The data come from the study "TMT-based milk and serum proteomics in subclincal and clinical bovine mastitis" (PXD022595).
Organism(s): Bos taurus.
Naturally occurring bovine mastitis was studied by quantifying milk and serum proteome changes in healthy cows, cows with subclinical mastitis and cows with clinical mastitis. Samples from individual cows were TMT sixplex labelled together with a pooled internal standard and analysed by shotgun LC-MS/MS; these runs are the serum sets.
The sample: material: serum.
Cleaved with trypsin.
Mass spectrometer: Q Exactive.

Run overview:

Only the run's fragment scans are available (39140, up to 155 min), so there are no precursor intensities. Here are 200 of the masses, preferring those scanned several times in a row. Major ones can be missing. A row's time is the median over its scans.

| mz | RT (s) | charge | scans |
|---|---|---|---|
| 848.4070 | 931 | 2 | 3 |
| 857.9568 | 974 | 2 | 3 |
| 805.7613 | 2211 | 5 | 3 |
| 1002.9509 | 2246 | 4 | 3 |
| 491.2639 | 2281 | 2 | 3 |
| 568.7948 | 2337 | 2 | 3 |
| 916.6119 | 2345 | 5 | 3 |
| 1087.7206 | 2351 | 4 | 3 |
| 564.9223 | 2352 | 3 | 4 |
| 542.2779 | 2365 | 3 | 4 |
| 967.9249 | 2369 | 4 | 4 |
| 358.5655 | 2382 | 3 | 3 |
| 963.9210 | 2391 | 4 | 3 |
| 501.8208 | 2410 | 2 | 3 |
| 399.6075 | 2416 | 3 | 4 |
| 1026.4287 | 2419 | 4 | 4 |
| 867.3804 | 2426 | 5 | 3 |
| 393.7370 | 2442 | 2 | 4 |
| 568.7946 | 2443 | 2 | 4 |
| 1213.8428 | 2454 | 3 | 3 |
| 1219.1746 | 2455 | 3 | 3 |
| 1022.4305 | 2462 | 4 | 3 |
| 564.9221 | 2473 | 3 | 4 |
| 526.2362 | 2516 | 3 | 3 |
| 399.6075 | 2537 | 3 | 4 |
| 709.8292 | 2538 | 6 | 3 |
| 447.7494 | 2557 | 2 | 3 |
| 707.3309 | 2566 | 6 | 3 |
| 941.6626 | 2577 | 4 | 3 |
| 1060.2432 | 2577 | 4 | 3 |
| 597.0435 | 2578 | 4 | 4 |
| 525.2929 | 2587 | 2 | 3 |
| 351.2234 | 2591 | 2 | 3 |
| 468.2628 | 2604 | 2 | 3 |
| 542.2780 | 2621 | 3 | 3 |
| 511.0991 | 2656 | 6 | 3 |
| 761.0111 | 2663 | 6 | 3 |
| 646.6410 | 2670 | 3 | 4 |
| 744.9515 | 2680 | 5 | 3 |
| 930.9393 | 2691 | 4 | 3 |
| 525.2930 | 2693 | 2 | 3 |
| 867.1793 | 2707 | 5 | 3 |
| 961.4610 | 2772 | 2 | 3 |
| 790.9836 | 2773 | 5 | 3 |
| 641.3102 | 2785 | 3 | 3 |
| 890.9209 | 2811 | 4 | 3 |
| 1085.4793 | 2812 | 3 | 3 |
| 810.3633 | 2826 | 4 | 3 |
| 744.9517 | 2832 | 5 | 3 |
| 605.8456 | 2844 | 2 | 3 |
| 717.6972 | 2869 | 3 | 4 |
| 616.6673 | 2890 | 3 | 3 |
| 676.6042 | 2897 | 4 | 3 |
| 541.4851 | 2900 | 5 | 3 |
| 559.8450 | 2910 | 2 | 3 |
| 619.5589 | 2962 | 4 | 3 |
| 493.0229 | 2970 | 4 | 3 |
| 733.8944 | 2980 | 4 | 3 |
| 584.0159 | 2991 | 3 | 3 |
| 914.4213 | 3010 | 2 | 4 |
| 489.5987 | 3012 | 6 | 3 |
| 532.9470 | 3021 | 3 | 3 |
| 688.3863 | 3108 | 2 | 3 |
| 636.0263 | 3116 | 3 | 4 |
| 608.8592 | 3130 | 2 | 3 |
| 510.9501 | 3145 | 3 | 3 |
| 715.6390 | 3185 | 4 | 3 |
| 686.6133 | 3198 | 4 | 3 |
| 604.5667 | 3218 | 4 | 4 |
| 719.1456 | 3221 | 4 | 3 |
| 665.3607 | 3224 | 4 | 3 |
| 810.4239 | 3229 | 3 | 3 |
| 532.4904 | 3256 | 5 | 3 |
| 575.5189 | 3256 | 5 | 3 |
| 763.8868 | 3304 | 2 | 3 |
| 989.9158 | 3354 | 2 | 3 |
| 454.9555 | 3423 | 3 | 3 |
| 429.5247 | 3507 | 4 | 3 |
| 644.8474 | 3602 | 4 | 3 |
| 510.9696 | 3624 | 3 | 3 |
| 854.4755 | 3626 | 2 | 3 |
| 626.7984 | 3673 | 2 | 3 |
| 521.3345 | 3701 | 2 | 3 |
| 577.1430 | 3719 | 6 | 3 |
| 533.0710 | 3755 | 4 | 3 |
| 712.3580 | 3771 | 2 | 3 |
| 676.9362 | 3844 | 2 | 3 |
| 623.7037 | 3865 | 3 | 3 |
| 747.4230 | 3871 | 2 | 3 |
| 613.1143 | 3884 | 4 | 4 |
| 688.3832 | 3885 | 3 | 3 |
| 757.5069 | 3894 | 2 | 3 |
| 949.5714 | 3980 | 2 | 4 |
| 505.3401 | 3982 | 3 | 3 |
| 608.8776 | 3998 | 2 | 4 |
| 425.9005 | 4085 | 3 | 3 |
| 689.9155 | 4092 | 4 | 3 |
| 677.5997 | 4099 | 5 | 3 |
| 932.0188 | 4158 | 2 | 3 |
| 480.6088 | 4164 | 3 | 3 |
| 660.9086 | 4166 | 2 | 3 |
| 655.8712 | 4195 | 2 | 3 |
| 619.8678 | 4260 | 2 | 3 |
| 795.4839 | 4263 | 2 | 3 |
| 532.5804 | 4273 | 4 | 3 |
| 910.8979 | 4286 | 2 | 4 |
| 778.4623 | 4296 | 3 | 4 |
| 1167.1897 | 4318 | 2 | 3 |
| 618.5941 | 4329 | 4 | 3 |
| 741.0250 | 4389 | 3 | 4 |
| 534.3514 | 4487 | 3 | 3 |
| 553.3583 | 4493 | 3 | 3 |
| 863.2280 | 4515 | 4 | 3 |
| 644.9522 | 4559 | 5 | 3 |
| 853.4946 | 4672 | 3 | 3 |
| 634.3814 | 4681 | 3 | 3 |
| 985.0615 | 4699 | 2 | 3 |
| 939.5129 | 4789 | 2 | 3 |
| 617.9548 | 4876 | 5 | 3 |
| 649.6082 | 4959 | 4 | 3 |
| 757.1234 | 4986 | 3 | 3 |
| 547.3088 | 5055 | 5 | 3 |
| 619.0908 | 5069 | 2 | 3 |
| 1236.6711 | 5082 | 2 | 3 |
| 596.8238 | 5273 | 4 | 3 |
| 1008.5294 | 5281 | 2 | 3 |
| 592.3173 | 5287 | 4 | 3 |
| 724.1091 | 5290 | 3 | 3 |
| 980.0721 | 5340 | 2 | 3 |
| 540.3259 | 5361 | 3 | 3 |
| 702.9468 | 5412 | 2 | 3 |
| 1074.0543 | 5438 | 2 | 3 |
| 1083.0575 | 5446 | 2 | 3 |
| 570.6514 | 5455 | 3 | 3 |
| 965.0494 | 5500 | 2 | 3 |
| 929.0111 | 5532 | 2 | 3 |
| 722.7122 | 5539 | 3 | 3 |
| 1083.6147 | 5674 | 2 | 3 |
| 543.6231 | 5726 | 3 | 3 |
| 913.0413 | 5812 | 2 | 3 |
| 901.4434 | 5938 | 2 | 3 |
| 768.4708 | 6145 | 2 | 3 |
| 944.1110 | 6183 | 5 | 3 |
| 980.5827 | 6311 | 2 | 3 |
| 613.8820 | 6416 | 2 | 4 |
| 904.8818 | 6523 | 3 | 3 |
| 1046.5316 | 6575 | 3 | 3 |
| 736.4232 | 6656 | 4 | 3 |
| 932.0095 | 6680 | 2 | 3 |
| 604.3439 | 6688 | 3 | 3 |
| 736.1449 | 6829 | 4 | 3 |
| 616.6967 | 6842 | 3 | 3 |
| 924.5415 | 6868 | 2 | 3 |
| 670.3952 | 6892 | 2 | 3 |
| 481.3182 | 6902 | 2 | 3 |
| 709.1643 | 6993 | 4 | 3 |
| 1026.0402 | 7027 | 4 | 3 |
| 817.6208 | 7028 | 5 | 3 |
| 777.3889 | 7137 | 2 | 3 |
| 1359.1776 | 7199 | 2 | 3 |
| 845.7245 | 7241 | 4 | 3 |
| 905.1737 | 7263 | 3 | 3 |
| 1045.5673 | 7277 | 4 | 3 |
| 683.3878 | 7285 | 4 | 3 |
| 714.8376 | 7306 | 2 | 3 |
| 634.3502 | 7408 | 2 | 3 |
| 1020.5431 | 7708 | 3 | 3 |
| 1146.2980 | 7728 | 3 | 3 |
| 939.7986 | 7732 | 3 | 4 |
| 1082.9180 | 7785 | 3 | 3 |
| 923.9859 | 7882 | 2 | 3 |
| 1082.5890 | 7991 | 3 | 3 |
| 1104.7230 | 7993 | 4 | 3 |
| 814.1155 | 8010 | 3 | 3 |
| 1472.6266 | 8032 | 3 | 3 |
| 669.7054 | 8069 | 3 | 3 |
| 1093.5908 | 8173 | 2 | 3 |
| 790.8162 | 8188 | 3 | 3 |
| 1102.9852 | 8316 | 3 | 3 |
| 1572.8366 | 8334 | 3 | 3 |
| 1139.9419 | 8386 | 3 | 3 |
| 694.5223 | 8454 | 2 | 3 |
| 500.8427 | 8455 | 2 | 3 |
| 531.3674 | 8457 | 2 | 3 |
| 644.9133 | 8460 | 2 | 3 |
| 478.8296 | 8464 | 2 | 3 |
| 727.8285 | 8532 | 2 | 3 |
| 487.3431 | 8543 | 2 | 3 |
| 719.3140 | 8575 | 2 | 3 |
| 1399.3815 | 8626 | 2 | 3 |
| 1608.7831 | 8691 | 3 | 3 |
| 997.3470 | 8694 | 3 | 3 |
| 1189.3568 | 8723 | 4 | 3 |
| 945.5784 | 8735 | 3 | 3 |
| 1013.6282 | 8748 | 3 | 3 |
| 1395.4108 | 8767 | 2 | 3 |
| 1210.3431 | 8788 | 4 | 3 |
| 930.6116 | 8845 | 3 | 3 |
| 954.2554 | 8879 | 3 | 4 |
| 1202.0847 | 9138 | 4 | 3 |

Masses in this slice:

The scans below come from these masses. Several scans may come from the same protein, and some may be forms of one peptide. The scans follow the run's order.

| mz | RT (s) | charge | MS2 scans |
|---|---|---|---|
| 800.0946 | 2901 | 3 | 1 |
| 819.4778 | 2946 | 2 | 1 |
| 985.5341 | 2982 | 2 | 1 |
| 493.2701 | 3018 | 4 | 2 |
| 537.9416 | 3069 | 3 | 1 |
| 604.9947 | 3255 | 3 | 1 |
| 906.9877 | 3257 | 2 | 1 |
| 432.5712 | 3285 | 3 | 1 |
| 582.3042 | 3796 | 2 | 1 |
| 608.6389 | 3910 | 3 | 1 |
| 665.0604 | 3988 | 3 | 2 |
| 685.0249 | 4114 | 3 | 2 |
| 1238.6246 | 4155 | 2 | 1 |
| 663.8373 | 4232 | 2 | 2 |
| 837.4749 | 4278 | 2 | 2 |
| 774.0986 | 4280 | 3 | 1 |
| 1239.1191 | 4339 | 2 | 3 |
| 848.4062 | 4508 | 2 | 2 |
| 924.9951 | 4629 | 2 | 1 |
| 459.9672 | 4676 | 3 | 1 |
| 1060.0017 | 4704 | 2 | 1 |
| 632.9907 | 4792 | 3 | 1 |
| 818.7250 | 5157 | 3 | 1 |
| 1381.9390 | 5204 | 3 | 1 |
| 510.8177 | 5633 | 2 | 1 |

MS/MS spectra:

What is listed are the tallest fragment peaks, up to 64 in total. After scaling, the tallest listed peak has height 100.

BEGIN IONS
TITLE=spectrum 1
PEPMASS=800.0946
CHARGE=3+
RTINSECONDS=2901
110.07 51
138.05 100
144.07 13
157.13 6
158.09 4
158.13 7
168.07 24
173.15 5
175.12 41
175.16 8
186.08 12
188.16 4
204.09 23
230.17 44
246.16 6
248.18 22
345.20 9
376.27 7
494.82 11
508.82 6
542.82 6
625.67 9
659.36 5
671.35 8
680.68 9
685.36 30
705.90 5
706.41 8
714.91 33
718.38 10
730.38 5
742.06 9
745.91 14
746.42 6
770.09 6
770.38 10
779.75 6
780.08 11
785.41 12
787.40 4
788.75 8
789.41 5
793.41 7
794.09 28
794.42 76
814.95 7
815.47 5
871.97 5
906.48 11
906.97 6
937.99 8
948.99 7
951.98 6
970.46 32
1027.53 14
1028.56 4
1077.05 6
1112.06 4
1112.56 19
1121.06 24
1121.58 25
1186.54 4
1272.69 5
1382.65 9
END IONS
Peak identities: 794.42: precursor-NH3(3+) | 110.07: imm(H) | 230.17: whole tag | 175.12: y1 | 714.91: b9(2+) | 970.46: y8 | 685.36: y16(3+) | 794.09: precursor-H2O(3+) | 1112.56: b16(2+) | 1027.53: y16(2+) | 770.38: y6 | 1382.65: y12 | 345.20: b1 | 706.41: b9-NH3(2+) | 814.95: b11(2+) | 508.82: b5(2+) | 951.98: b13(2+) | 1077.05: b15(2+) | 246.16: y2 | 871.97: b12(2+) | 705.90: b9-H2O(2+) | 659.36: b4 | 1186.54: y10 | 158.09: y1-NH3
Possible sequences: {"(tmt)-DGTRK(tmt)PVTDAENC(cam)HLAR": "99%"}

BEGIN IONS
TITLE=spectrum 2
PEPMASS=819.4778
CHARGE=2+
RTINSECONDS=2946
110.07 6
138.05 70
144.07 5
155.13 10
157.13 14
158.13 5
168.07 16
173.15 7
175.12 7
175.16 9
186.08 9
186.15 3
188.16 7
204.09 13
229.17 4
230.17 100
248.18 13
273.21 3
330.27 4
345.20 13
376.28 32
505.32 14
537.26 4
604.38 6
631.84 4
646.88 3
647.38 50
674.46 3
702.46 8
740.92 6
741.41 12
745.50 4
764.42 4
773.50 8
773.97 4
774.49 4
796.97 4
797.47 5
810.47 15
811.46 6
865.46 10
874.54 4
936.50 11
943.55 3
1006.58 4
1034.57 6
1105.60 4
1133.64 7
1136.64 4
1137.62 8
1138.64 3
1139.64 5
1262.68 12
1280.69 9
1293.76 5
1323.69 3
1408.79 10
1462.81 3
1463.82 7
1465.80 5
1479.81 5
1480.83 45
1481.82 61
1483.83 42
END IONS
Peak identities: 230.17: whole tag | 647.38: y7(2+) | 376.28: y1 | 810.47: precursor-H2O(2+) | 505.32: y2 | 345.20: b1 | 1262.68: b7 | 936.50: y6 | 865.46: y5 | 773.50: b3 | 702.46: b2 | 1133.64: b6 | 1034.57: b5 | 604.38: y3 | 1293.76: y7 | 1006.58: a5 | 764.42: y4 | 874.54: b4 | 631.84: b7(2+) | 745.50: a3 | 674.46: a2
Possible sequences: {"(tmt)-DK(tmt)ATC(cam)VEK(tmt)": "99%"}

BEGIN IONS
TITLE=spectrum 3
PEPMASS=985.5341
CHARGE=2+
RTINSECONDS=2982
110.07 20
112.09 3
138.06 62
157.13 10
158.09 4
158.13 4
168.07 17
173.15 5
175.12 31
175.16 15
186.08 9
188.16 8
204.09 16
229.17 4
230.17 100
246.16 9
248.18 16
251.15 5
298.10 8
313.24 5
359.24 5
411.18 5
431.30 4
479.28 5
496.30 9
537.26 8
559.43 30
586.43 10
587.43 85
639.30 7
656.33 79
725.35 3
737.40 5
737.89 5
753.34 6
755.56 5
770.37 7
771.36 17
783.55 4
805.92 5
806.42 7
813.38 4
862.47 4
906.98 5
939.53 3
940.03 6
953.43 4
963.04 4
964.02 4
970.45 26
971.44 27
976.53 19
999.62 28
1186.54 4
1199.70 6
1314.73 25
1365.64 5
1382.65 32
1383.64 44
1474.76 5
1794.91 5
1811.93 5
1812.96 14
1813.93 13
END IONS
Peak identities: 230.17: whole tag | 587.43: b1 | 656.33: y5 | 1382.65: y12 | 175.12: y1 | 559.43: a1 | 999.62: b5 | 970.45: y8 | 110.07: imm(H) | 976.53: precursor-NH3(2+) | 246.16: y2 | 496.30: y4 | 298.10: int C(cam)H | 806.42: b10(2+) iso1 | 770.37: y6 | 639.30: y5-NH3 | 1199.70: b7 | 753.34: y6-NH3 | 755.56: a3 | 359.24: y3 | 479.28: y4-NH3 | 805.92: b10(2+) | 1365.64: y12-NH3 | 251.15: int HL | 737.40: b9(2+) | 411.18: int C(cam)HL | 1186.54: y10 | 783.55: b3 | 158.09: y1-NH3 | 953.43: y8-NH3 | 862.47: b11(2+) | 112.09: imm(R-NH3)
Possible sequences: {"(tmt)-K(tmt)PVTDAENC(cam)HLAR selected as M+1": "55%", "(tmt)-K(tmt)PVTDAEN(deam)C(cam)HLAR": "35%"}
A deamidated peptide is hard to tell from a heavier isotope of the unmodified one.

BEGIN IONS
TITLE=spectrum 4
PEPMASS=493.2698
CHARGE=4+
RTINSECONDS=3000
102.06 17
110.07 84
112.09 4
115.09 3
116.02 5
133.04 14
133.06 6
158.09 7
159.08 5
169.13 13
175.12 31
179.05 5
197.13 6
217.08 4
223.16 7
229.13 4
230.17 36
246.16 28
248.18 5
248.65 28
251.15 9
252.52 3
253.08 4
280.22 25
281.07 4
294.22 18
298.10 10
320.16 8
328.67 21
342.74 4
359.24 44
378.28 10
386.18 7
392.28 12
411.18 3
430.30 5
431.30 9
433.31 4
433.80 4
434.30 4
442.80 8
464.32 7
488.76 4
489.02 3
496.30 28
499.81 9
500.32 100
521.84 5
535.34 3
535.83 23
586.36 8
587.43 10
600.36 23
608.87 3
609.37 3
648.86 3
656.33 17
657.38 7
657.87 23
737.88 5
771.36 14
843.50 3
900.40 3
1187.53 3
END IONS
Against scan 1, the neutral mass is about 428.21 Da lighter. The peaks in common include scan 1's y1 and y2. Moved by the same mass, divided by the ion's charge: that scan's b12(2+) to 657.87 (b8(2+) here), b13(2+) to 737.88 (b9(2+) here).
Peak identities: 500.32: b5(2+) | 110.07: imm(H) | 359.24: y3 | 230.17: whole tag | 175.12: y1 | 246.16: y2 | 248.65: y4(2+) | 496.30: y4 | 600.36: b7(2+) | 535.83: b6(2+) | 657.87: b8(2+) | 328.67: y5(2+) | 294.22: b1(2+) | 102.06: imm(E) | 656.33: y5 | 133.04: imm(C(cam)) | 771.36: y6 | 169.13: int PV-CO | 392.28: b3(2+) | 587.43: b1 | 298.10: int C(cam)H | 251.15: int HL | 442.80: b4(2+) | 320.16: y5-NH3(2+) | 223.16: int HL-CO | 158.09: y1-NH3 | 386.18: y6(2+) | 197.13: int PV | 737.88: b9(2+) | 434.30: b4-H2O(2+) iso1 | 433.80: b4-H2O(2+) | 229.13: y2-NH3 | 488.76: precursor-H2O(4+) | 112.09: imm(R-NH3) | 217.08: int TD | 342.74: b2(2+) | 489.02: precursor-NH3(4+) | 900.40: y7 | 411.18: int C(cam)HL | 648.86: b8-H2O(2+)
Possible sequences: {"(tmt)-K(tmt)PVTDAEN(deam)C(cam)HLAR": "99%"}

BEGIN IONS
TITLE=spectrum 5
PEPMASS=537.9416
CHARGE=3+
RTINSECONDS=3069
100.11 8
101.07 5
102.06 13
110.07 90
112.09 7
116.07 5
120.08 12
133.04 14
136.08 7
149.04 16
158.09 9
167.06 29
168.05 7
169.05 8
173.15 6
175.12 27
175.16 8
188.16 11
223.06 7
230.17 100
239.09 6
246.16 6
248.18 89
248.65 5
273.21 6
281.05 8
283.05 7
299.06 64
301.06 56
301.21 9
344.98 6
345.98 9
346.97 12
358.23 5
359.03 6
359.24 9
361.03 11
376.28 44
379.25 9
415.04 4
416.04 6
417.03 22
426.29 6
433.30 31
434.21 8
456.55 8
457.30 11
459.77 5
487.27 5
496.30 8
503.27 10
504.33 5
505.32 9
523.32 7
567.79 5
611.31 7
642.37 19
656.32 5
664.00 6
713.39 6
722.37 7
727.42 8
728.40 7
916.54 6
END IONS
Relative to scan 4, this peptide measures about 358.25 Da lighter. The peaks in common include that scan's y1, y2, y3, y4, y4(2+) and y5.
Peak identities: 230.17: whole tag | 110.07: imm(H) | 175.12: y1 | 642.37: b4 | 133.04: imm(C(cam)) | 102.06: imm(E) | 158.09: y1-NH3 | 359.24: y3 | 496.30: y4 | 112.09: imm(R-NH3) | 713.39: b5 | 426.29: b2 | 246.16: y2 | 248.65: y4(2+) | 656.32: y5
Possible sequences: {"(tmt)-PVTDAENC(cam)HLAR": "90%"}

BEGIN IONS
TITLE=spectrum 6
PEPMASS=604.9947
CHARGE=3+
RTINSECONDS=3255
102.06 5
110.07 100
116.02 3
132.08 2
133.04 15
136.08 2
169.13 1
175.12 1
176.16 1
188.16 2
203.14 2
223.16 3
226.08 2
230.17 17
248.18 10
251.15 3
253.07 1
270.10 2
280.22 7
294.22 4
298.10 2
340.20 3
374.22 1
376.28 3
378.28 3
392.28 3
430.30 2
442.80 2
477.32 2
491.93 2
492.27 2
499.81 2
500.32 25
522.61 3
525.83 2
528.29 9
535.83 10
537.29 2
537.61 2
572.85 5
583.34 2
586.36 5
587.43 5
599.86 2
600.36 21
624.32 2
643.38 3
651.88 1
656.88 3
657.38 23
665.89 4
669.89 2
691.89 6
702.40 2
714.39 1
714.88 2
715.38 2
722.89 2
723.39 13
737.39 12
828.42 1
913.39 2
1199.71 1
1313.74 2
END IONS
Against scan 4, the neutral mass is about 157.09 Da lighter. Shared peaks include that scan's b1, b1(2+), b3(2+), b4(2+), b5(2+), b6(2+) and b7(2+).
Peak identities: 110.07: imm(H) | 500.32: b5(2+) | 657.38: b8(2+) | 600.36: b7(2+) | 230.17: whole tag | 133.04: imm(C(cam)) | 737.39: b9(2+) | 535.83: b6(2+) | 587.43: b1 | 102.06: imm(E) | 294.22: b1(2+) | 251.15: int HL | 392.28: b3(2+) | 340.20: y3 | 223.16: int HL-CO | 203.14: y2 | 442.80: b4(2+) | 270.10: int C(cam)H-CO | 1313.74: b8 | 298.10: int C(cam)H | 1199.71: b7
Possible sequences: {"(tmt)-K(tmt)PVTDAENC(cam)HLA": "99%"}

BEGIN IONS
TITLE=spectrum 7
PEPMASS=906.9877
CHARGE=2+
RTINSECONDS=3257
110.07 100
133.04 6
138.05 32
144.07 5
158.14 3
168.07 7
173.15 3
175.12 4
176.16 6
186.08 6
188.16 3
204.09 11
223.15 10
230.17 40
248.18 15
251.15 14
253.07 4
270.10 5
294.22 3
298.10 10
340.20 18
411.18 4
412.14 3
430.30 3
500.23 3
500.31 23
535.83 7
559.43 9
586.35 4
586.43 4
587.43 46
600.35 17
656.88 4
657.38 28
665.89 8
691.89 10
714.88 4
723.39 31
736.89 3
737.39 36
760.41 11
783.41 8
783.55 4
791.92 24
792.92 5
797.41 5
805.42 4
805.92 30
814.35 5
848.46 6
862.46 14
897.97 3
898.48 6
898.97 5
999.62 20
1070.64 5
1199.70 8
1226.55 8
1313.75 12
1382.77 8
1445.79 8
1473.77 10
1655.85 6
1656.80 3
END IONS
The same neutral mass as scan 6, in a different charge state and at about the same time. The peaks in common include that scan's b1, b6(2+), b7, b7(2+), b8, b8(2+), b9(2+) and y3.
Peak identities: 110.07: imm(H) | 587.43: b1 | 230.17: whole tag | 737.39: b9(2+) | 805.92: b10(2+) | 657.38: b8(2+) | 999.62: b5 | 340.20: y3 | 600.35: b7(2+) | 251.15: int HL | 862.46: b11(2+) | 1313.75: b8 | 223.15: int HL-CO | 1473.77: b9 | 298.10: int C(cam)H | 559.43: a1 | 1199.70: b7 | 1226.55: y11 | 535.83: b6(2+) | 133.04: imm(C(cam)) | 270.10: int C(cam)H-CO | 797.41: b10-NH3(2+) | 814.35: y7 | 411.18: int C(cam)HL | 783.55: b3 | 412.14: int NC(cam)H | 500.23: y4
Possible sequences: {"(tmt)-K(tmt)PVTDAENC(cam)HLA": "99%"}

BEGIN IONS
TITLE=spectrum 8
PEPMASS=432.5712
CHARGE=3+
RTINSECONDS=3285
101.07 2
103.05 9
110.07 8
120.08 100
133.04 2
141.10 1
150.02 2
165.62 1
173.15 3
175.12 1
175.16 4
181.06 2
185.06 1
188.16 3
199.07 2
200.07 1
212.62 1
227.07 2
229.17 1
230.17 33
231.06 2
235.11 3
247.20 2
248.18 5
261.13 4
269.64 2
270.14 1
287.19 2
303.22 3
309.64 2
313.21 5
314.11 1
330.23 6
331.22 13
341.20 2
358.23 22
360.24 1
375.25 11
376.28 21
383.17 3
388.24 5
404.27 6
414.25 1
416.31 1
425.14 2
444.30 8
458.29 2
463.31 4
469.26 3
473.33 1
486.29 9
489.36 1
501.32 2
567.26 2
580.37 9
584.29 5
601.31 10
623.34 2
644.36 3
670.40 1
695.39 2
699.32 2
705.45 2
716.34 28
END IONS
Peak identities: 120.08: imm(F) | 230.17: whole tag | 716.34: b4 | 358.23: b1 | 376.28: y1 | 601.31: b3 | 580.37: y3 | 486.29: b2 | 330.23: a1 | 584.29: b3-NH3 | 469.26: b2-NH3 | 699.32: b4-NH3 | 695.39: y4 | 231.06: int DD | 101.07: imm(Q) | 458.29: a2
Possible sequences: {"(tmt)-QQDDFGK(tmt)": "98%"}

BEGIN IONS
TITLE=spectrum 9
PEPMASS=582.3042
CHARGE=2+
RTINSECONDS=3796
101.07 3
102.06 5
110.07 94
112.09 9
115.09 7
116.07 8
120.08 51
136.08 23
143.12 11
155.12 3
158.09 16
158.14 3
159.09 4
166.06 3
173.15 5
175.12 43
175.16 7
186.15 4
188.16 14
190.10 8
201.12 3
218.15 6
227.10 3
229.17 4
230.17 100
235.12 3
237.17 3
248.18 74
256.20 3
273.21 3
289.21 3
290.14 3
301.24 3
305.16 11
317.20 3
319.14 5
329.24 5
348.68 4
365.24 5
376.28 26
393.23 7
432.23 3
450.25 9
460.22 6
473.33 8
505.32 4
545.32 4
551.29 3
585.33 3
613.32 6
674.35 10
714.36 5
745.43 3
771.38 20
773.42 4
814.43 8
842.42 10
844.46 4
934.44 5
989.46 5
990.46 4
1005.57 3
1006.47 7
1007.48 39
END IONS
Peak identities: 230.17: whole tag | 120.08: imm(F) | 175.12: y1 | 136.08: imm(Y) | 771.38: b5 | 158.09: y1-NH3 | 305.16: y2-NH3 | 842.42: b6 | 112.09: imm(R-NH3) | 450.25: b2 | 393.23: b1 | 613.32: b3 | 365.24: a1 | 714.36: b4 | 348.68: y6-H2O(2+) | 585.33: a3 | 432.23: y4-H2O | 551.29: y5
Possible sequences: {"(tmt)-YGYTGAFR": "99%"}

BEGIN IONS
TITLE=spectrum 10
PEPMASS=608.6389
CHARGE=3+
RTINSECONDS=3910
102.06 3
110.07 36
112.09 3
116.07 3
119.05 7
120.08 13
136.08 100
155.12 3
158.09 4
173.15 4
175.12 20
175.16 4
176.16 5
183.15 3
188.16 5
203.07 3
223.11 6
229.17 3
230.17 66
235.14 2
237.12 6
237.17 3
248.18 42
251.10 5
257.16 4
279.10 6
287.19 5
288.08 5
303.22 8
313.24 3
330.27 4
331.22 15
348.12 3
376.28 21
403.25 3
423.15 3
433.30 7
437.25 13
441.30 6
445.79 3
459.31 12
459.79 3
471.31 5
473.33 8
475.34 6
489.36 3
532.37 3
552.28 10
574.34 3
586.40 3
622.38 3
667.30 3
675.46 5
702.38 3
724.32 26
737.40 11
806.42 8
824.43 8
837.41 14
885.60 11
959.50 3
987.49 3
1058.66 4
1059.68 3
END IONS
Peak identities: 136.08: imm(Y) | 230.17: whole tag | 724.32: y6 | 175.12: y1 | 837.41: y7 | 437.25: y3 | 459.31: b2 | 737.40: b4 | 552.28: y4 | 806.42: b5-H2O | 824.43: b5 | 279.10: int YD | 223.11: int SY-CO | 441.30: b2-H2O | 288.08: int GDD | 251.10: int SY | 158.09: y1-NH3 | 257.16: y2-NH3 | 330.27: a1 | 987.49: b6 | 959.50: a6 | 667.30: y5 | 622.38: b3 | 203.07: int DS | 112.09: imm(R-NH3)
Possible sequences: {"K(tmt)TYDSYLGDDYVR": "95%"}

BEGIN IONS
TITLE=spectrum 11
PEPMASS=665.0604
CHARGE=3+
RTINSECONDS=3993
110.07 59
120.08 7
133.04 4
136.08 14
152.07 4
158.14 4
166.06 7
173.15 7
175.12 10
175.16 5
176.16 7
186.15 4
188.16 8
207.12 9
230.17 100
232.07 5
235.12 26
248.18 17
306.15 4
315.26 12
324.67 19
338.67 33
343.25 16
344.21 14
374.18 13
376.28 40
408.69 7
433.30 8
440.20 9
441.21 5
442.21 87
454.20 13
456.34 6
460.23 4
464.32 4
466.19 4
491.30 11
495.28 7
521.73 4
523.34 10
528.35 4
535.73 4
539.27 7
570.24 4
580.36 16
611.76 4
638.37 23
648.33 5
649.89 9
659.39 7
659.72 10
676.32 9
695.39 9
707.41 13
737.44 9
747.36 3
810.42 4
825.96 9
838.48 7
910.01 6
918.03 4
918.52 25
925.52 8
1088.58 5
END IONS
Relative to scan 8, the neutral mass is about 697.47 Da heavier. The peaks in common include scan 8's y1, y3 and y4.
Peak identities: 230.17: whole tag | 376.28: y1 | 343.25: b1 | 580.36: y3 | 707.41: b8(2+) | 315.26: a1 | 659.72: precursor-NH3(3+) iso1 | 649.89: b7(2+) | 695.39: y4 | 825.96: y10(2+) | 433.30: y2 | 659.39: precursor-NH3(3+) | 120.08: imm(F) | 456.34: b2 | 810.42: y5 | 528.35: b5(2+) | 464.32: b4(2+)
Possible sequences: {"(tmt)-ILNK(tmt)QQDDFGK(tmt)": "99%"}

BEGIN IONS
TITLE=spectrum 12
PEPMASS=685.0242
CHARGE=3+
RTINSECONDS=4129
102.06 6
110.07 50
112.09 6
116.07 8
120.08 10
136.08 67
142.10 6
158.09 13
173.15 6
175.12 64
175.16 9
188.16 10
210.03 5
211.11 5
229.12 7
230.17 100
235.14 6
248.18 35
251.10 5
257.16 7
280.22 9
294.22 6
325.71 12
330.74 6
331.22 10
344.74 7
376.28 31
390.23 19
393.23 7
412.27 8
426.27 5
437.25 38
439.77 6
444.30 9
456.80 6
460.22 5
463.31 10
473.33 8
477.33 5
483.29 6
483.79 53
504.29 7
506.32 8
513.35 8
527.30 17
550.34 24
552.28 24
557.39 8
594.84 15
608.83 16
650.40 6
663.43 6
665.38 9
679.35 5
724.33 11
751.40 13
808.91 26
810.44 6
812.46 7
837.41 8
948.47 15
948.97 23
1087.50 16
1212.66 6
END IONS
Compared with scan 10, the neutral mass is about 229.16 Da heavier. The peaks in common include that scan's y1, y3, y4, y6 and y7.
Peak identities: 230.17: whole tag | 136.08: imm(Y) | 175.12: y1 | 483.79: b4(2+) | 437.25: y3 | 808.91: b10(2+) | 552.28: y4 | 527.30: b5(2+) | 608.83: b6(2+) | 1087.50: y9 | 751.40: b9(2+) | 158.09: y1-NH3 | 724.33: y6 | 665.38: b7(2+) | 837.41: y7 | 344.74: b2(2+) | 257.16: y2-NH3 | 112.09: imm(R-NH3) | 294.22: b1(2+) | 679.35: precursor-NH3(3+) | 426.27: b3(2+) | 251.10: int SY
Possible sequences: {"(tmt)-K(tmt)TYDSYLGDDYVR": "99%"}

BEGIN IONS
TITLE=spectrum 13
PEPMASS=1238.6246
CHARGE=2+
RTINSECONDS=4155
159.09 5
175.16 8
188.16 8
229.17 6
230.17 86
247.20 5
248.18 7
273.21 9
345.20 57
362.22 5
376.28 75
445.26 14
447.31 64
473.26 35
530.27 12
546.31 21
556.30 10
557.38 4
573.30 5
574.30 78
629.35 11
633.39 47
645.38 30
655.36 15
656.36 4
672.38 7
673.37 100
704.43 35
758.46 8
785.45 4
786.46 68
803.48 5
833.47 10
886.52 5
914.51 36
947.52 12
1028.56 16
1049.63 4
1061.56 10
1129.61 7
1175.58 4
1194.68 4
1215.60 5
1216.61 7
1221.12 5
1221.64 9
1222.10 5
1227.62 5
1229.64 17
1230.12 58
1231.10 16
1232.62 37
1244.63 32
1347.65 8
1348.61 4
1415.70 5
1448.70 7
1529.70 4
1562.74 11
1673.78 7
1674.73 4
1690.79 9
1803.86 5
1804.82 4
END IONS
Peak identities: 673.37: b4 | 230.17: whole tag | 574.30: b3 | 376.28: y1 | 786.46: b5 | 447.31: y2 | 1230.12: precursor-NH3(2+) | 345.20: b1 | 633.39: y3 | 1232.62: y9 | 914.51: b6 | 704.43: y4 | 473.26: b2 | 1244.63: b9 | 645.38: a4 | 546.31: a3 | 1028.56: b7 | 655.36: b4-H2O | 445.26: a2 | 947.52: y6 | 1562.74: y12 | 556.30: b3-H2O | 1061.56: y7 | 833.47: y5 | 1690.79: y13 | 758.46: a5 | 1347.65: y10 | 1673.78: y13-NH3 | 1448.70: y11 | 1129.61: b8 | 1216.61: y9-NH3 iso1 | 1415.70: b11 | 1215.60: y9-NH3 | 159.09: imm(W) | 886.52: a6
Possible sequences: {"(tmt)-DQTVIQNTDGNNNEAWAK(tmt)": "99%"}

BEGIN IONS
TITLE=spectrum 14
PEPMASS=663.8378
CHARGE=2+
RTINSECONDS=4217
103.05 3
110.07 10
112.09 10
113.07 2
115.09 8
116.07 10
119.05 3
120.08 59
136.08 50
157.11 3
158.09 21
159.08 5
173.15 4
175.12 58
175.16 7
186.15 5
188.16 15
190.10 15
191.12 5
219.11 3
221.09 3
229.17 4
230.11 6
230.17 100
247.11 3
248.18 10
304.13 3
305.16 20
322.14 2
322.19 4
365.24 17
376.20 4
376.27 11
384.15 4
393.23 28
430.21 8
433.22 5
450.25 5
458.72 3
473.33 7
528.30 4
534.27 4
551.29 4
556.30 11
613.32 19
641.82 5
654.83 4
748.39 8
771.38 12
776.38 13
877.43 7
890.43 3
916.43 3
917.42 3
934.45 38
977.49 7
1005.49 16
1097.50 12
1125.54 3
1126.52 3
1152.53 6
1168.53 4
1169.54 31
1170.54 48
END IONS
Against scan 9, the neutral mass is about 163.07 Da heavier. Recurring here: that scan's b1, y1 and y5. Shifted by that mass: scan 9's b2 to 613.32 (b3 here), b3 to 776.38 (b4 here), b4 to 877.43 (b5 here), b5 to 934.45 (b6 here), b6 to 1005.49 (b7 here).
Peak identities: 230.17: whole tag | 120.08: imm(F) | 175.12: y1 | 136.08: imm(Y) | 934.45: b6 | 393.23: b1 | 158.09: y1-NH3 | 305.16: y2-NH3 | 613.32: b3 | 365.24: a1 | 1005.49: b7 | 776.38: b4 | 771.38: y7 | 556.30: b2 | 112.09: imm(R-NH3) | 748.39: a4 | 877.43: b5 | 977.49: a7 | 230.11: int TGA | 433.22: y4-NH3 | 450.25: y4 | 191.12: int AF-CO | 159.08: int TG | 322.19: y2 | 551.29: y5 | 654.83: precursor-H2O(2+) | 528.30: a2 | 376.20: y3-NH3 | 384.15: int YGY | 534.27: y5-NH3 | 221.09: int YG | 304.13: int GYT-H2O | 458.72: y8-H2O(2+) | 219.11: int AF | 157.11: y1-H2O | 917.42: y8-NH3 | 916.43: b6-H2O | 322.14: int GYT
Possible sequences: {"(tmt)-YYGYTGAFR": "99%"}

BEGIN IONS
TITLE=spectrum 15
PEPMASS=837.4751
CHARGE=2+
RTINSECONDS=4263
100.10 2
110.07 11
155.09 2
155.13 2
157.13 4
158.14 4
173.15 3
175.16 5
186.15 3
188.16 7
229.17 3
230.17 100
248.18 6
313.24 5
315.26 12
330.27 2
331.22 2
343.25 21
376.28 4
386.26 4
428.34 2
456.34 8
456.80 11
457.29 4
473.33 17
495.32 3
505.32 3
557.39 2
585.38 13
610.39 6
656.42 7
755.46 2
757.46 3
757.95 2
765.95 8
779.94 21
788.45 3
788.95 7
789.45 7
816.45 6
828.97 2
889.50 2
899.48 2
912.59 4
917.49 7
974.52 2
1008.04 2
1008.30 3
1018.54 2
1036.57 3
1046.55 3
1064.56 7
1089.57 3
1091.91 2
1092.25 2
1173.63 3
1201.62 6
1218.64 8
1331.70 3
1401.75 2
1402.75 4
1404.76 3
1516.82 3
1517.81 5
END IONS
Peak identities: 230.17: whole tag | 779.94: b9(2+) | 343.25: b1 | 473.33: y2 | 585.38: b3 | 315.26: a1 | 110.07: imm(H) | 456.34: b2 | 1064.56: b7 | 656.42: b4 | 917.49: b6 | 1201.62: b8 | 610.39: y3 | 816.45: b5 | 1089.57: y7 | 1173.63: a8 | 788.45: a5 | 1331.70: y9 | 1036.57: a7 | 1046.55: b7-H2O | 757.46: y4 | 899.48: b6-H2O | 1018.54: y6 | 557.39: a3 | 889.50: a6 | 428.34: a2 | 828.97: precursor-NH3(2+)
Possible sequences: {"(tmt)-LLEAC(cam)TFHK(tmt)P": "99%"}

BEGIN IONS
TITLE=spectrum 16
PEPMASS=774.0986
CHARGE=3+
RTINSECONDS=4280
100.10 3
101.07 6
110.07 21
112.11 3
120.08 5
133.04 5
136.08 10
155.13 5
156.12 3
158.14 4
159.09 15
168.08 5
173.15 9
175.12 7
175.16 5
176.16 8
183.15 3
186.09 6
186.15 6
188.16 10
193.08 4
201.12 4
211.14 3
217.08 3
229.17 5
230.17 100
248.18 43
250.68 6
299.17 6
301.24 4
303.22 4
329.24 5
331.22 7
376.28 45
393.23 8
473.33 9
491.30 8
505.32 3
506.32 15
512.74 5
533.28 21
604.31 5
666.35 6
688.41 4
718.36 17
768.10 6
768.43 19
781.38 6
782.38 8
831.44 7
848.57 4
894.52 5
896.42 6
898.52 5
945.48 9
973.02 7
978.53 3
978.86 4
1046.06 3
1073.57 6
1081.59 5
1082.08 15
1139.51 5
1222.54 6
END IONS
Peak identities: 230.17: whole tag | 376.28: y1 | 533.28: b3 | 768.43: precursor-NH3(3+) | 718.36: b5 | 159.09: imm(W) | 945.48: b7 | 491.30: y2 | 831.44: b6 | 331.22: b1 | 973.02: b13(2+) | 299.17: int ANI | 768.10: precursor-H2O(3+) | 604.31: b4 | 894.52: y11(2+) | 848.57: y3 | 688.41: y7(2+) | 303.22: a1
Possible sequences: {"(tmt)-TSDANINWNNLK(tmt)DK(tmt)": "99%"}

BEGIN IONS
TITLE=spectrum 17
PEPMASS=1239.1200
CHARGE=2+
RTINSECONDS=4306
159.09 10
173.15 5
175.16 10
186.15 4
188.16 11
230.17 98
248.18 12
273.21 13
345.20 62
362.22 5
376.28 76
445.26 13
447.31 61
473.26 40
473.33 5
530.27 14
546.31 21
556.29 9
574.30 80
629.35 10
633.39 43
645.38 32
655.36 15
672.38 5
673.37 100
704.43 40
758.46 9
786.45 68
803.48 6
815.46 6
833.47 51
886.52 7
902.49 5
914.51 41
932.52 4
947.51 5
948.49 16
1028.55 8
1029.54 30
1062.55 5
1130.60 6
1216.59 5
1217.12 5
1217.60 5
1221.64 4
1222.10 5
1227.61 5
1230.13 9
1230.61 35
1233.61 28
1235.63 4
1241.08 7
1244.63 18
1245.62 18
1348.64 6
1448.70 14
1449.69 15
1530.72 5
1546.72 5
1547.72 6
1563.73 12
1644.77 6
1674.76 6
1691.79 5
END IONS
Relative to scan 13, the neutral mass is about 0.99 Da heavier. The peaks in common include scan 13's b6, b7, b9, y1, y2, y3, y4 and y5. Moved by the same mass: that scan's y6 to 948.49, y7 to 1062.55, y9 to 1233.61, y10 to 1348.64, y12 to 1563.73.
Peak identities: 673.37: b4 | 230.17: whole tag | 574.30: b3 | 376.28: y1 | 786.45: b5 | 345.20: b1 | 447.31: y2 | 833.47: y5 | 633.39: y3 | 914.51: b6 | 704.43: y4 | 473.26: b2 | 1230.61: precursor-NH3(2+) | 645.38: a4 | 1233.61: y9 | 546.31: a3 | 1245.62: b9 iso1 | 1244.63: b9 | 948.49: y6 | 655.36: b4-H2O | 445.26: a2 | 1563.73: y12 | 159.09: imm(W) | 758.46: a5 | 556.29: b3-H2O | 1028.55: b7 | 886.52: a6 | 1674.76: y13-NH3 | 1644.77: b13 | 1348.64: y10 | 815.46: y5-H2O | 1062.55: y7 | 1691.79: y13 | 1227.61: b9-NH3
Possible sequences: {"(tmt)-DQTVIQNTDGNNN(deam)EAWAK(tmt)": "75%", "(tmt)-DQTVIQNTDGNN(deam)NEAWAK(tmt)": "25%"}
Same sequence; the site is what is uncertain.

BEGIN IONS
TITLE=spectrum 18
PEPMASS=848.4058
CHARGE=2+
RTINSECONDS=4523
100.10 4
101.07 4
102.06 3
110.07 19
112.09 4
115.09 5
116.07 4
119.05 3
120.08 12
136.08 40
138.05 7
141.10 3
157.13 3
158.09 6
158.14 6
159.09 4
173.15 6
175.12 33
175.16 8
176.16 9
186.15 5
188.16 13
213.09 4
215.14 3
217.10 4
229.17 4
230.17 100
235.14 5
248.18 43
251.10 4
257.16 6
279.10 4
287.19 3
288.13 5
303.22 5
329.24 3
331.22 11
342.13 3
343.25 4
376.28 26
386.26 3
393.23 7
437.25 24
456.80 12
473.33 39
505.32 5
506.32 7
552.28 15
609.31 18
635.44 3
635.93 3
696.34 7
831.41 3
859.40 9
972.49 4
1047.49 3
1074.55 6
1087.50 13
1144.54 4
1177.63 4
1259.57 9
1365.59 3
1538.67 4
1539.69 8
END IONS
Relative to scan 10, this peptide measures about 128.10 Da lighter. Shared peaks include that scan's y1, y3 and y4. Moved by the same mass: that scan's b2 to 331.22 (b1 here), b4 to 609.31 (b3 here), b5 to 696.34 (b4 here), b6 to 859.40 (b5 here).
Peak identities: 230.17: whole tag | 136.08: imm(Y) | 175.12: y1 | 437.25: y3 | 609.31: b3 | 552.28: y4 | 1087.50: y9 | 331.22: b1 | 1259.57: b9 | 859.40: b5 | 696.34: b4 | 158.09: y1-NH3 | 257.16: y2-NH3 | 303.22: a1 | 1144.54: b8 | 112.09: imm(R-NH3) | 972.49: b6 | 1365.59: y11 | 831.41: a5
Possible sequences: {"(tmt)-TYDSYLGDDYVR": "99%"}

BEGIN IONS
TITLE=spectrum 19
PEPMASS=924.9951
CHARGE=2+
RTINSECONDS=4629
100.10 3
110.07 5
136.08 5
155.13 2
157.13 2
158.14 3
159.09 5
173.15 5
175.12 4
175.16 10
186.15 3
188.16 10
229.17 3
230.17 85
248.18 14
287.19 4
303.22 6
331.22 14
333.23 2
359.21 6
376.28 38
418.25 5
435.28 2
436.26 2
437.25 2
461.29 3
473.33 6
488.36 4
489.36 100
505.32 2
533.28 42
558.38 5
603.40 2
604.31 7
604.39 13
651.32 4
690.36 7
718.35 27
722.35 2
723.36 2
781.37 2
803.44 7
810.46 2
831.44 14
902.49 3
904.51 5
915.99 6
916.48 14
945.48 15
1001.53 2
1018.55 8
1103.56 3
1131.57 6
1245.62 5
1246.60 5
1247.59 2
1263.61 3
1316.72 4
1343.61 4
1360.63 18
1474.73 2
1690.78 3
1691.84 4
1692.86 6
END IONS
Compared with scan 16, the neutral mass is about 471.30 Da lighter. The peaks in common include scan 16's b1, b3, b4, b6, b7 and y1.
Peak identities: 489.36: y2 | 230.17: whole tag | 533.28: b3 | 376.28: y1 | 1360.63: b10 | 945.48: b7 | 831.44: b6 | 916.48: precursor-NH3(2+) | 331.22: b1 | 604.39: y3 | 1018.55: y6 | 604.31: b4 | 803.44: a6 | 303.22: a1 | 915.99: precursor-H2O(2+) | 1131.57: b8 | 418.25: b2 | 904.51: y5 | 1245.62: b9 | 159.09: imm(W) | 1316.72: y9 | 1343.61: b10-NH3 | 1103.56: a8 | 1001.53: y6-NH3
Possible sequences: {"(tmt)-TSDANINWNN(deam)LK(tmt)": "98%"}

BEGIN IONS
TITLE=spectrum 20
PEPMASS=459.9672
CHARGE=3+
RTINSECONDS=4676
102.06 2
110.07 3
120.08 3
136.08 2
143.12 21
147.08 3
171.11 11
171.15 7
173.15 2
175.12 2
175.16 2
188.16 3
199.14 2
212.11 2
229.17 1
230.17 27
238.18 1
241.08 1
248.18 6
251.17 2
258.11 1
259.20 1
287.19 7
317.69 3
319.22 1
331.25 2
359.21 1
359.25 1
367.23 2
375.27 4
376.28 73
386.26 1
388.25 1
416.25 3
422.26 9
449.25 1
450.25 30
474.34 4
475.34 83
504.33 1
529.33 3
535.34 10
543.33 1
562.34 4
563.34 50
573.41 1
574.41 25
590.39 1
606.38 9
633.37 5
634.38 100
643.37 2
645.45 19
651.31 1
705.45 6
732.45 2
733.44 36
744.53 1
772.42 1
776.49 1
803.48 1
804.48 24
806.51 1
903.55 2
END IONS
Peak identities: 634.38: b4 | 475.34: y2 | 376.28: y1 | 563.34: b3 | 733.44: b5 | 450.25: b2 | 230.17: whole tag | 574.41: y3 | 804.48: b6 | 143.12: int AV-CO | 645.45: y4 | 171.11: int AV | 535.34: a3 | 606.38: a4 | 422.26: a2 | 287.19: b1 | 171.15: int VV-CO | 705.45: a5 | 136.08: imm(Y) | 903.55: b7 | 199.14: int VV | 776.49: a6 | 359.25: y1-NH3 | 259.20: a1 | 238.18: y2(2+)
Possible sequences: {"(tmt)-GYLAVAVVK(tmt)": "99%"}

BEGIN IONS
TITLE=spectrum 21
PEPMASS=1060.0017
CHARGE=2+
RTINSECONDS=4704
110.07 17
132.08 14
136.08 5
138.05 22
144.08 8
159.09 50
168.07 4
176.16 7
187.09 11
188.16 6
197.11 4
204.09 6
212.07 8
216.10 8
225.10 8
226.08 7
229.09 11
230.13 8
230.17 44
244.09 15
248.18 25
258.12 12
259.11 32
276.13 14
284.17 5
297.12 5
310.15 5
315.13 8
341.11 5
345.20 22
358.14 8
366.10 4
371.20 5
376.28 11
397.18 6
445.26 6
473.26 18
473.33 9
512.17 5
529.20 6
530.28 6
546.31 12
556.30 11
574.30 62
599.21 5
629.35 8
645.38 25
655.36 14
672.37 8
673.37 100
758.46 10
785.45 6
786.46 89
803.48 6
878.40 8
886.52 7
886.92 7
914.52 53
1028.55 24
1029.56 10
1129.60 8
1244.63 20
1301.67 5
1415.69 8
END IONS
Against scan 13, this peptide measures about 357.25 Da lighter. Shared peaks include scan 13's b3, b4, b5, b6, b7, b8, b9 and b11.
Peak identities: 673.37: b4 | 786.46: b5 | 574.30: b3 | 914.52: b6 | 159.09: imm(W) | 230.17: whole tag | 645.38: a4 | 1028.55: b7 | 345.20: b1 | 1244.63: b9 | 473.26: b2 | 244.09: int NE | 655.36: b4-H2O | 276.13: y2 | 258.12: y2-H2O | 546.31: a3 | 556.30: b3-H2O | 229.09: int NN | 758.46: a5 | 358.14: int NNE | 1415.69: b11 | 315.13: int NEA | 1129.60: b8 | 216.10: int NT | 886.52: a6 | 226.08: int NE-H2O | 445.26: a2 | 297.12: int NEA-H2O
Possible sequences: {"(tmt)-DQTVIQNTDGNNNEAWA": "99%"}

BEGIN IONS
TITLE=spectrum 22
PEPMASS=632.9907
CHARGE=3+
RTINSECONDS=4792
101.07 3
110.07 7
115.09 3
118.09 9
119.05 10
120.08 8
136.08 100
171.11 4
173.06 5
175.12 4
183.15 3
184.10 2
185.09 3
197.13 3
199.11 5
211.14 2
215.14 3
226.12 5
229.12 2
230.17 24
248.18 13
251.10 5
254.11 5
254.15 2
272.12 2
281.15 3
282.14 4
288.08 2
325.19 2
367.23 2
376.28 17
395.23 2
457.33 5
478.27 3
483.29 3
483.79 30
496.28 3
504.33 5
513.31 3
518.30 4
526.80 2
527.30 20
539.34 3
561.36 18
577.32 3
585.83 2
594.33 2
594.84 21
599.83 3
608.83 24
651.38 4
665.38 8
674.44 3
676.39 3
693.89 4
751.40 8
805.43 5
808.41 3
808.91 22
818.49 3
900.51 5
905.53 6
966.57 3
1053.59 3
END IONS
Compared with scan 12, this peptide measures about 156.10 Da lighter. Recurring here: scan 12's b4(2+), b5(2+), b6(2+), b7(2+), b9(2+) and b10(2+). Shifted by that mass: scan 12's y3 to 281.15 (y2 here).
Peak identities: 136.08: imm(Y) | 483.79: b4(2+) | 230.17: whole tag | 608.83: b6(2+) | 808.91: b10(2+) | 527.30: b5(2+) | 118.09: y1 | 665.38: b7(2+) | 751.40: b9(2+) | 251.10: int SY | 173.06: int GD | 693.89: b8(2+) | 171.11: int LG | 518.30: b5-H2O(2+) | 281.15: y2 | 966.57: b4 | 599.83: b6-H2O(2+) | 1053.59: b5 | 288.08: int GDD
Possible sequences: {"(tmt)-K(tmt)TYDSYLGDDYV": "99%"}

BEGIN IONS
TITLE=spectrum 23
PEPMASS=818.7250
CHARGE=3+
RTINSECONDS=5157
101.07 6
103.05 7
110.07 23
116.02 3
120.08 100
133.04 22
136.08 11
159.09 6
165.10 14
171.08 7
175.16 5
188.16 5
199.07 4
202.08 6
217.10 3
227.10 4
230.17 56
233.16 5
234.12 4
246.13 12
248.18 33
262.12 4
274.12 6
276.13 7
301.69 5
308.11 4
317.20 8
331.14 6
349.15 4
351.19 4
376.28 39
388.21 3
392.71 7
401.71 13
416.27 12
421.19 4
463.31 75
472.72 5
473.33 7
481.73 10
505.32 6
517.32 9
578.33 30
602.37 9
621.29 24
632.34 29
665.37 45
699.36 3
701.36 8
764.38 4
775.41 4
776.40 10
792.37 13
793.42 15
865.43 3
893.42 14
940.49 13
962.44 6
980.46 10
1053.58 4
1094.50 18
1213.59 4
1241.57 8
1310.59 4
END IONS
Peak identities: 120.08: imm(F) | 463.31: y2 | 230.17: whole tag | 665.37: y4 | 376.28: y1 | 578.33: y3 | 632.34: b4 | 133.04: imm(C(cam)) | 1094.50: b8 | 793.42: y5 | 893.42: b6 | 792.37: b5 | 940.49: y6 | 246.13: int C(cam)L-CO | 416.27: b2 | 980.46: b7 | 776.40: y5-NH3 | 517.32: b3 | 1241.57: b9 | 317.20: b1 | 276.13: int FQ | 101.07: imm(Q) | 274.12: int C(cam)L | 962.44: b7-H2O | 202.08: int SN | 331.14: int SNF-H2O | 234.12: int NF-CO | 349.15: int SNF | 308.11: int FC(cam) | 775.41: y5-H2O | 262.12: int NF | 764.38: a5 | 1053.58: y7 | 421.19: int FC(cam)L | 388.21: y5-H2O(2+) | 865.43: a6
Possible sequences: {"(tmt)-SVTDC(cam)TSNFC(cam)LFQSN(deam)SK(tmt)": "99%"}

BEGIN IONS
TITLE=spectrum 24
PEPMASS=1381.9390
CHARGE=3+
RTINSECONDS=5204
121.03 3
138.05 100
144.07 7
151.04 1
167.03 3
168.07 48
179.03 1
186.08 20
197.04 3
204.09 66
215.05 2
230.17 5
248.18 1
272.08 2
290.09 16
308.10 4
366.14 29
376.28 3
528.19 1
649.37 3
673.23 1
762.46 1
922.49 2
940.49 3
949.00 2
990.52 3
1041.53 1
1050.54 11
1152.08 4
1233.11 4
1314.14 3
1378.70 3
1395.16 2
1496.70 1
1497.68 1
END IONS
Peak identities: 138.05: HexNAc fragment | 204.09: HexNAc | 168.07: HexNAc-2H2O | 366.14: HexHexNAc | 186.08: HexNAc-H2O | 1050.54: Y1(2+) | 144.07: HexNAc fragment | 230.17: whole tag | 1152.08: Y2(2+) | 1233.11: Y3(2+) | 1314.14: Y4(2+) | 376.28: y1 | 649.37: y4 | 922.49: y6 | 949.00: Y0(2+) | 1395.16: Y5(2+) | 762.46: y5 | 528.19: Hex2HexNAc
Possible sequences: {"(tmt)-NSSLC(cam)ALC(cam)IGSEK(tmt) with an N-glycan of about 2247 Da, composition not settled": "90%"}

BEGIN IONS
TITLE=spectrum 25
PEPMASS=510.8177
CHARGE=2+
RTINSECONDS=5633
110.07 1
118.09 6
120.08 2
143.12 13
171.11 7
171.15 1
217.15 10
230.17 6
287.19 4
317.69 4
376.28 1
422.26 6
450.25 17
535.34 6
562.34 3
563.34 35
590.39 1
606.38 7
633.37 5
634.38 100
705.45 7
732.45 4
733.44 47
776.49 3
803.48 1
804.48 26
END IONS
Relative to scan 20, the neutral mass is about 357.26 Da lighter. Recurring here: scan 20's b1, b2, b3, b4, b5 and b6. Moved by the same mass: scan 20's y2 to 118.09 (y1 here), y3 to 217.15 (y2 here).
Peak identities: 634.38: b4 | 733.44: b5 | 563.34: b3 | 804.48: b6 | 450.25: b2 | 143.12: int AV-CO | 217.15: y2 | 606.38: a4 | 171.11: int AV | 705.45: a5 | 230.17: whole tag | 422.26: a2 | 535.34: a3 | 118.09: y1 | 287.19: b1 | 776.49: a6
Possible sequences: {"(tmt)-GYLAVAVV": "99%"}

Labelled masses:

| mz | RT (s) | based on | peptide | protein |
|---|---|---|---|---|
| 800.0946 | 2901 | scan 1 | (tmt)-DGTRK(tmt)PVTDAENC(cam)HLAR | TF |
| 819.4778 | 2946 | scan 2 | (tmt)-DK(tmt)ATC(cam)VEK(tmt) | TF |
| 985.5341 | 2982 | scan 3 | (tmt)-K(tmt)PVTDAENC(cam)HLAR selected as M+1 (uncertain) | TF |
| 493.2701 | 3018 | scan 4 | (tmt)-K(tmt)PVTDAEN(deam)C(cam)HLAR | TF |
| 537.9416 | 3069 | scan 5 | (tmt)-PVTDAENC(cam)HLAR | TF |
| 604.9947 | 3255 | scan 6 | (tmt)-K(tmt)PVTDAENC(cam)HLA | TF |
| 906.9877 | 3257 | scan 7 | (tmt)-K(tmt)PVTDAENC(cam)HLA | TF |
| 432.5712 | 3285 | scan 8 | (tmt)-QQDDFGK(tmt) | TF |
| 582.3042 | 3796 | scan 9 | (tmt)-YGYTGAFR | TF (or a close relative) |
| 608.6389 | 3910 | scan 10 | K(tmt)TYDSYLGDDYVR | TF |
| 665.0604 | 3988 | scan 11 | (tmt)-ILNK(tmt)QQDDFGK(tmt) | TF |
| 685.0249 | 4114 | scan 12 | (tmt)-K(tmt)TYDSYLGDDYVR | TF |
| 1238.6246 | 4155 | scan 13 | (tmt)-DQTVIQNTDGNNNEAWAK(tmt) | TF |
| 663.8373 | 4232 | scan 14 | (tmt)-YYGYTGAFR | TF (or a close relative) |
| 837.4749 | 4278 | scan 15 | (tmt)-LLEAC(cam)TFHK(tmt)P | TF |
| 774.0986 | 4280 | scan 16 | (tmt)-TSDANINWNNLK(tmt)DK(tmt) | TF |
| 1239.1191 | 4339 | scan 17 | (tmt)-DQTVIQNTDGNNN(deam)EAWAK(tmt) (site uncertain) | TF |
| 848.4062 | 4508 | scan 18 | (tmt)-TYDSYLGDDYVR | TF |
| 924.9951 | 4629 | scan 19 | (tmt)-TSDANINWNN(deam)LK(tmt) | TF |
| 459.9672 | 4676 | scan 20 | (tmt)-GYLAVAVVK(tmt) | TF (or a close relative) |
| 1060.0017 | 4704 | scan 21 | (tmt)-DQTVIQNTDGNNNEAWA | TF |
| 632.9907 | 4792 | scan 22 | (tmt)-K(tmt)TYDSYLGDDYV | TF |
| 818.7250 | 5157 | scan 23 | (tmt)-SVTDC(cam)TSNFC(cam)LFQSN(deam)SK(tmt) | TF |
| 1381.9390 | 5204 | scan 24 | (tmt)-NSSLC(cam)ALC(cam)IGSEK(tmt) with an N-glycan of about 2247 Da, composition not settled | TF |
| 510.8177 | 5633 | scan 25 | (tmt)-GYLAVAVV | TF (or a close relative) |

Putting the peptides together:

- Scans 1, 2, 3, 4, 5, 6, 7, 8, 9, 10, 11, 12, 13, 14, 15, 16, 17, 18, 19, 20, 21, 22, 23, 24 and 25: 21 peptides of Serotransferrin (TF, Q29443). These scans cover residues 448-470, 514-526, 540-548, 561-578, 591-607, 618-653, 670-682 and 695-704 of its 704 residues. 4 of the peptides could also come from a close relative.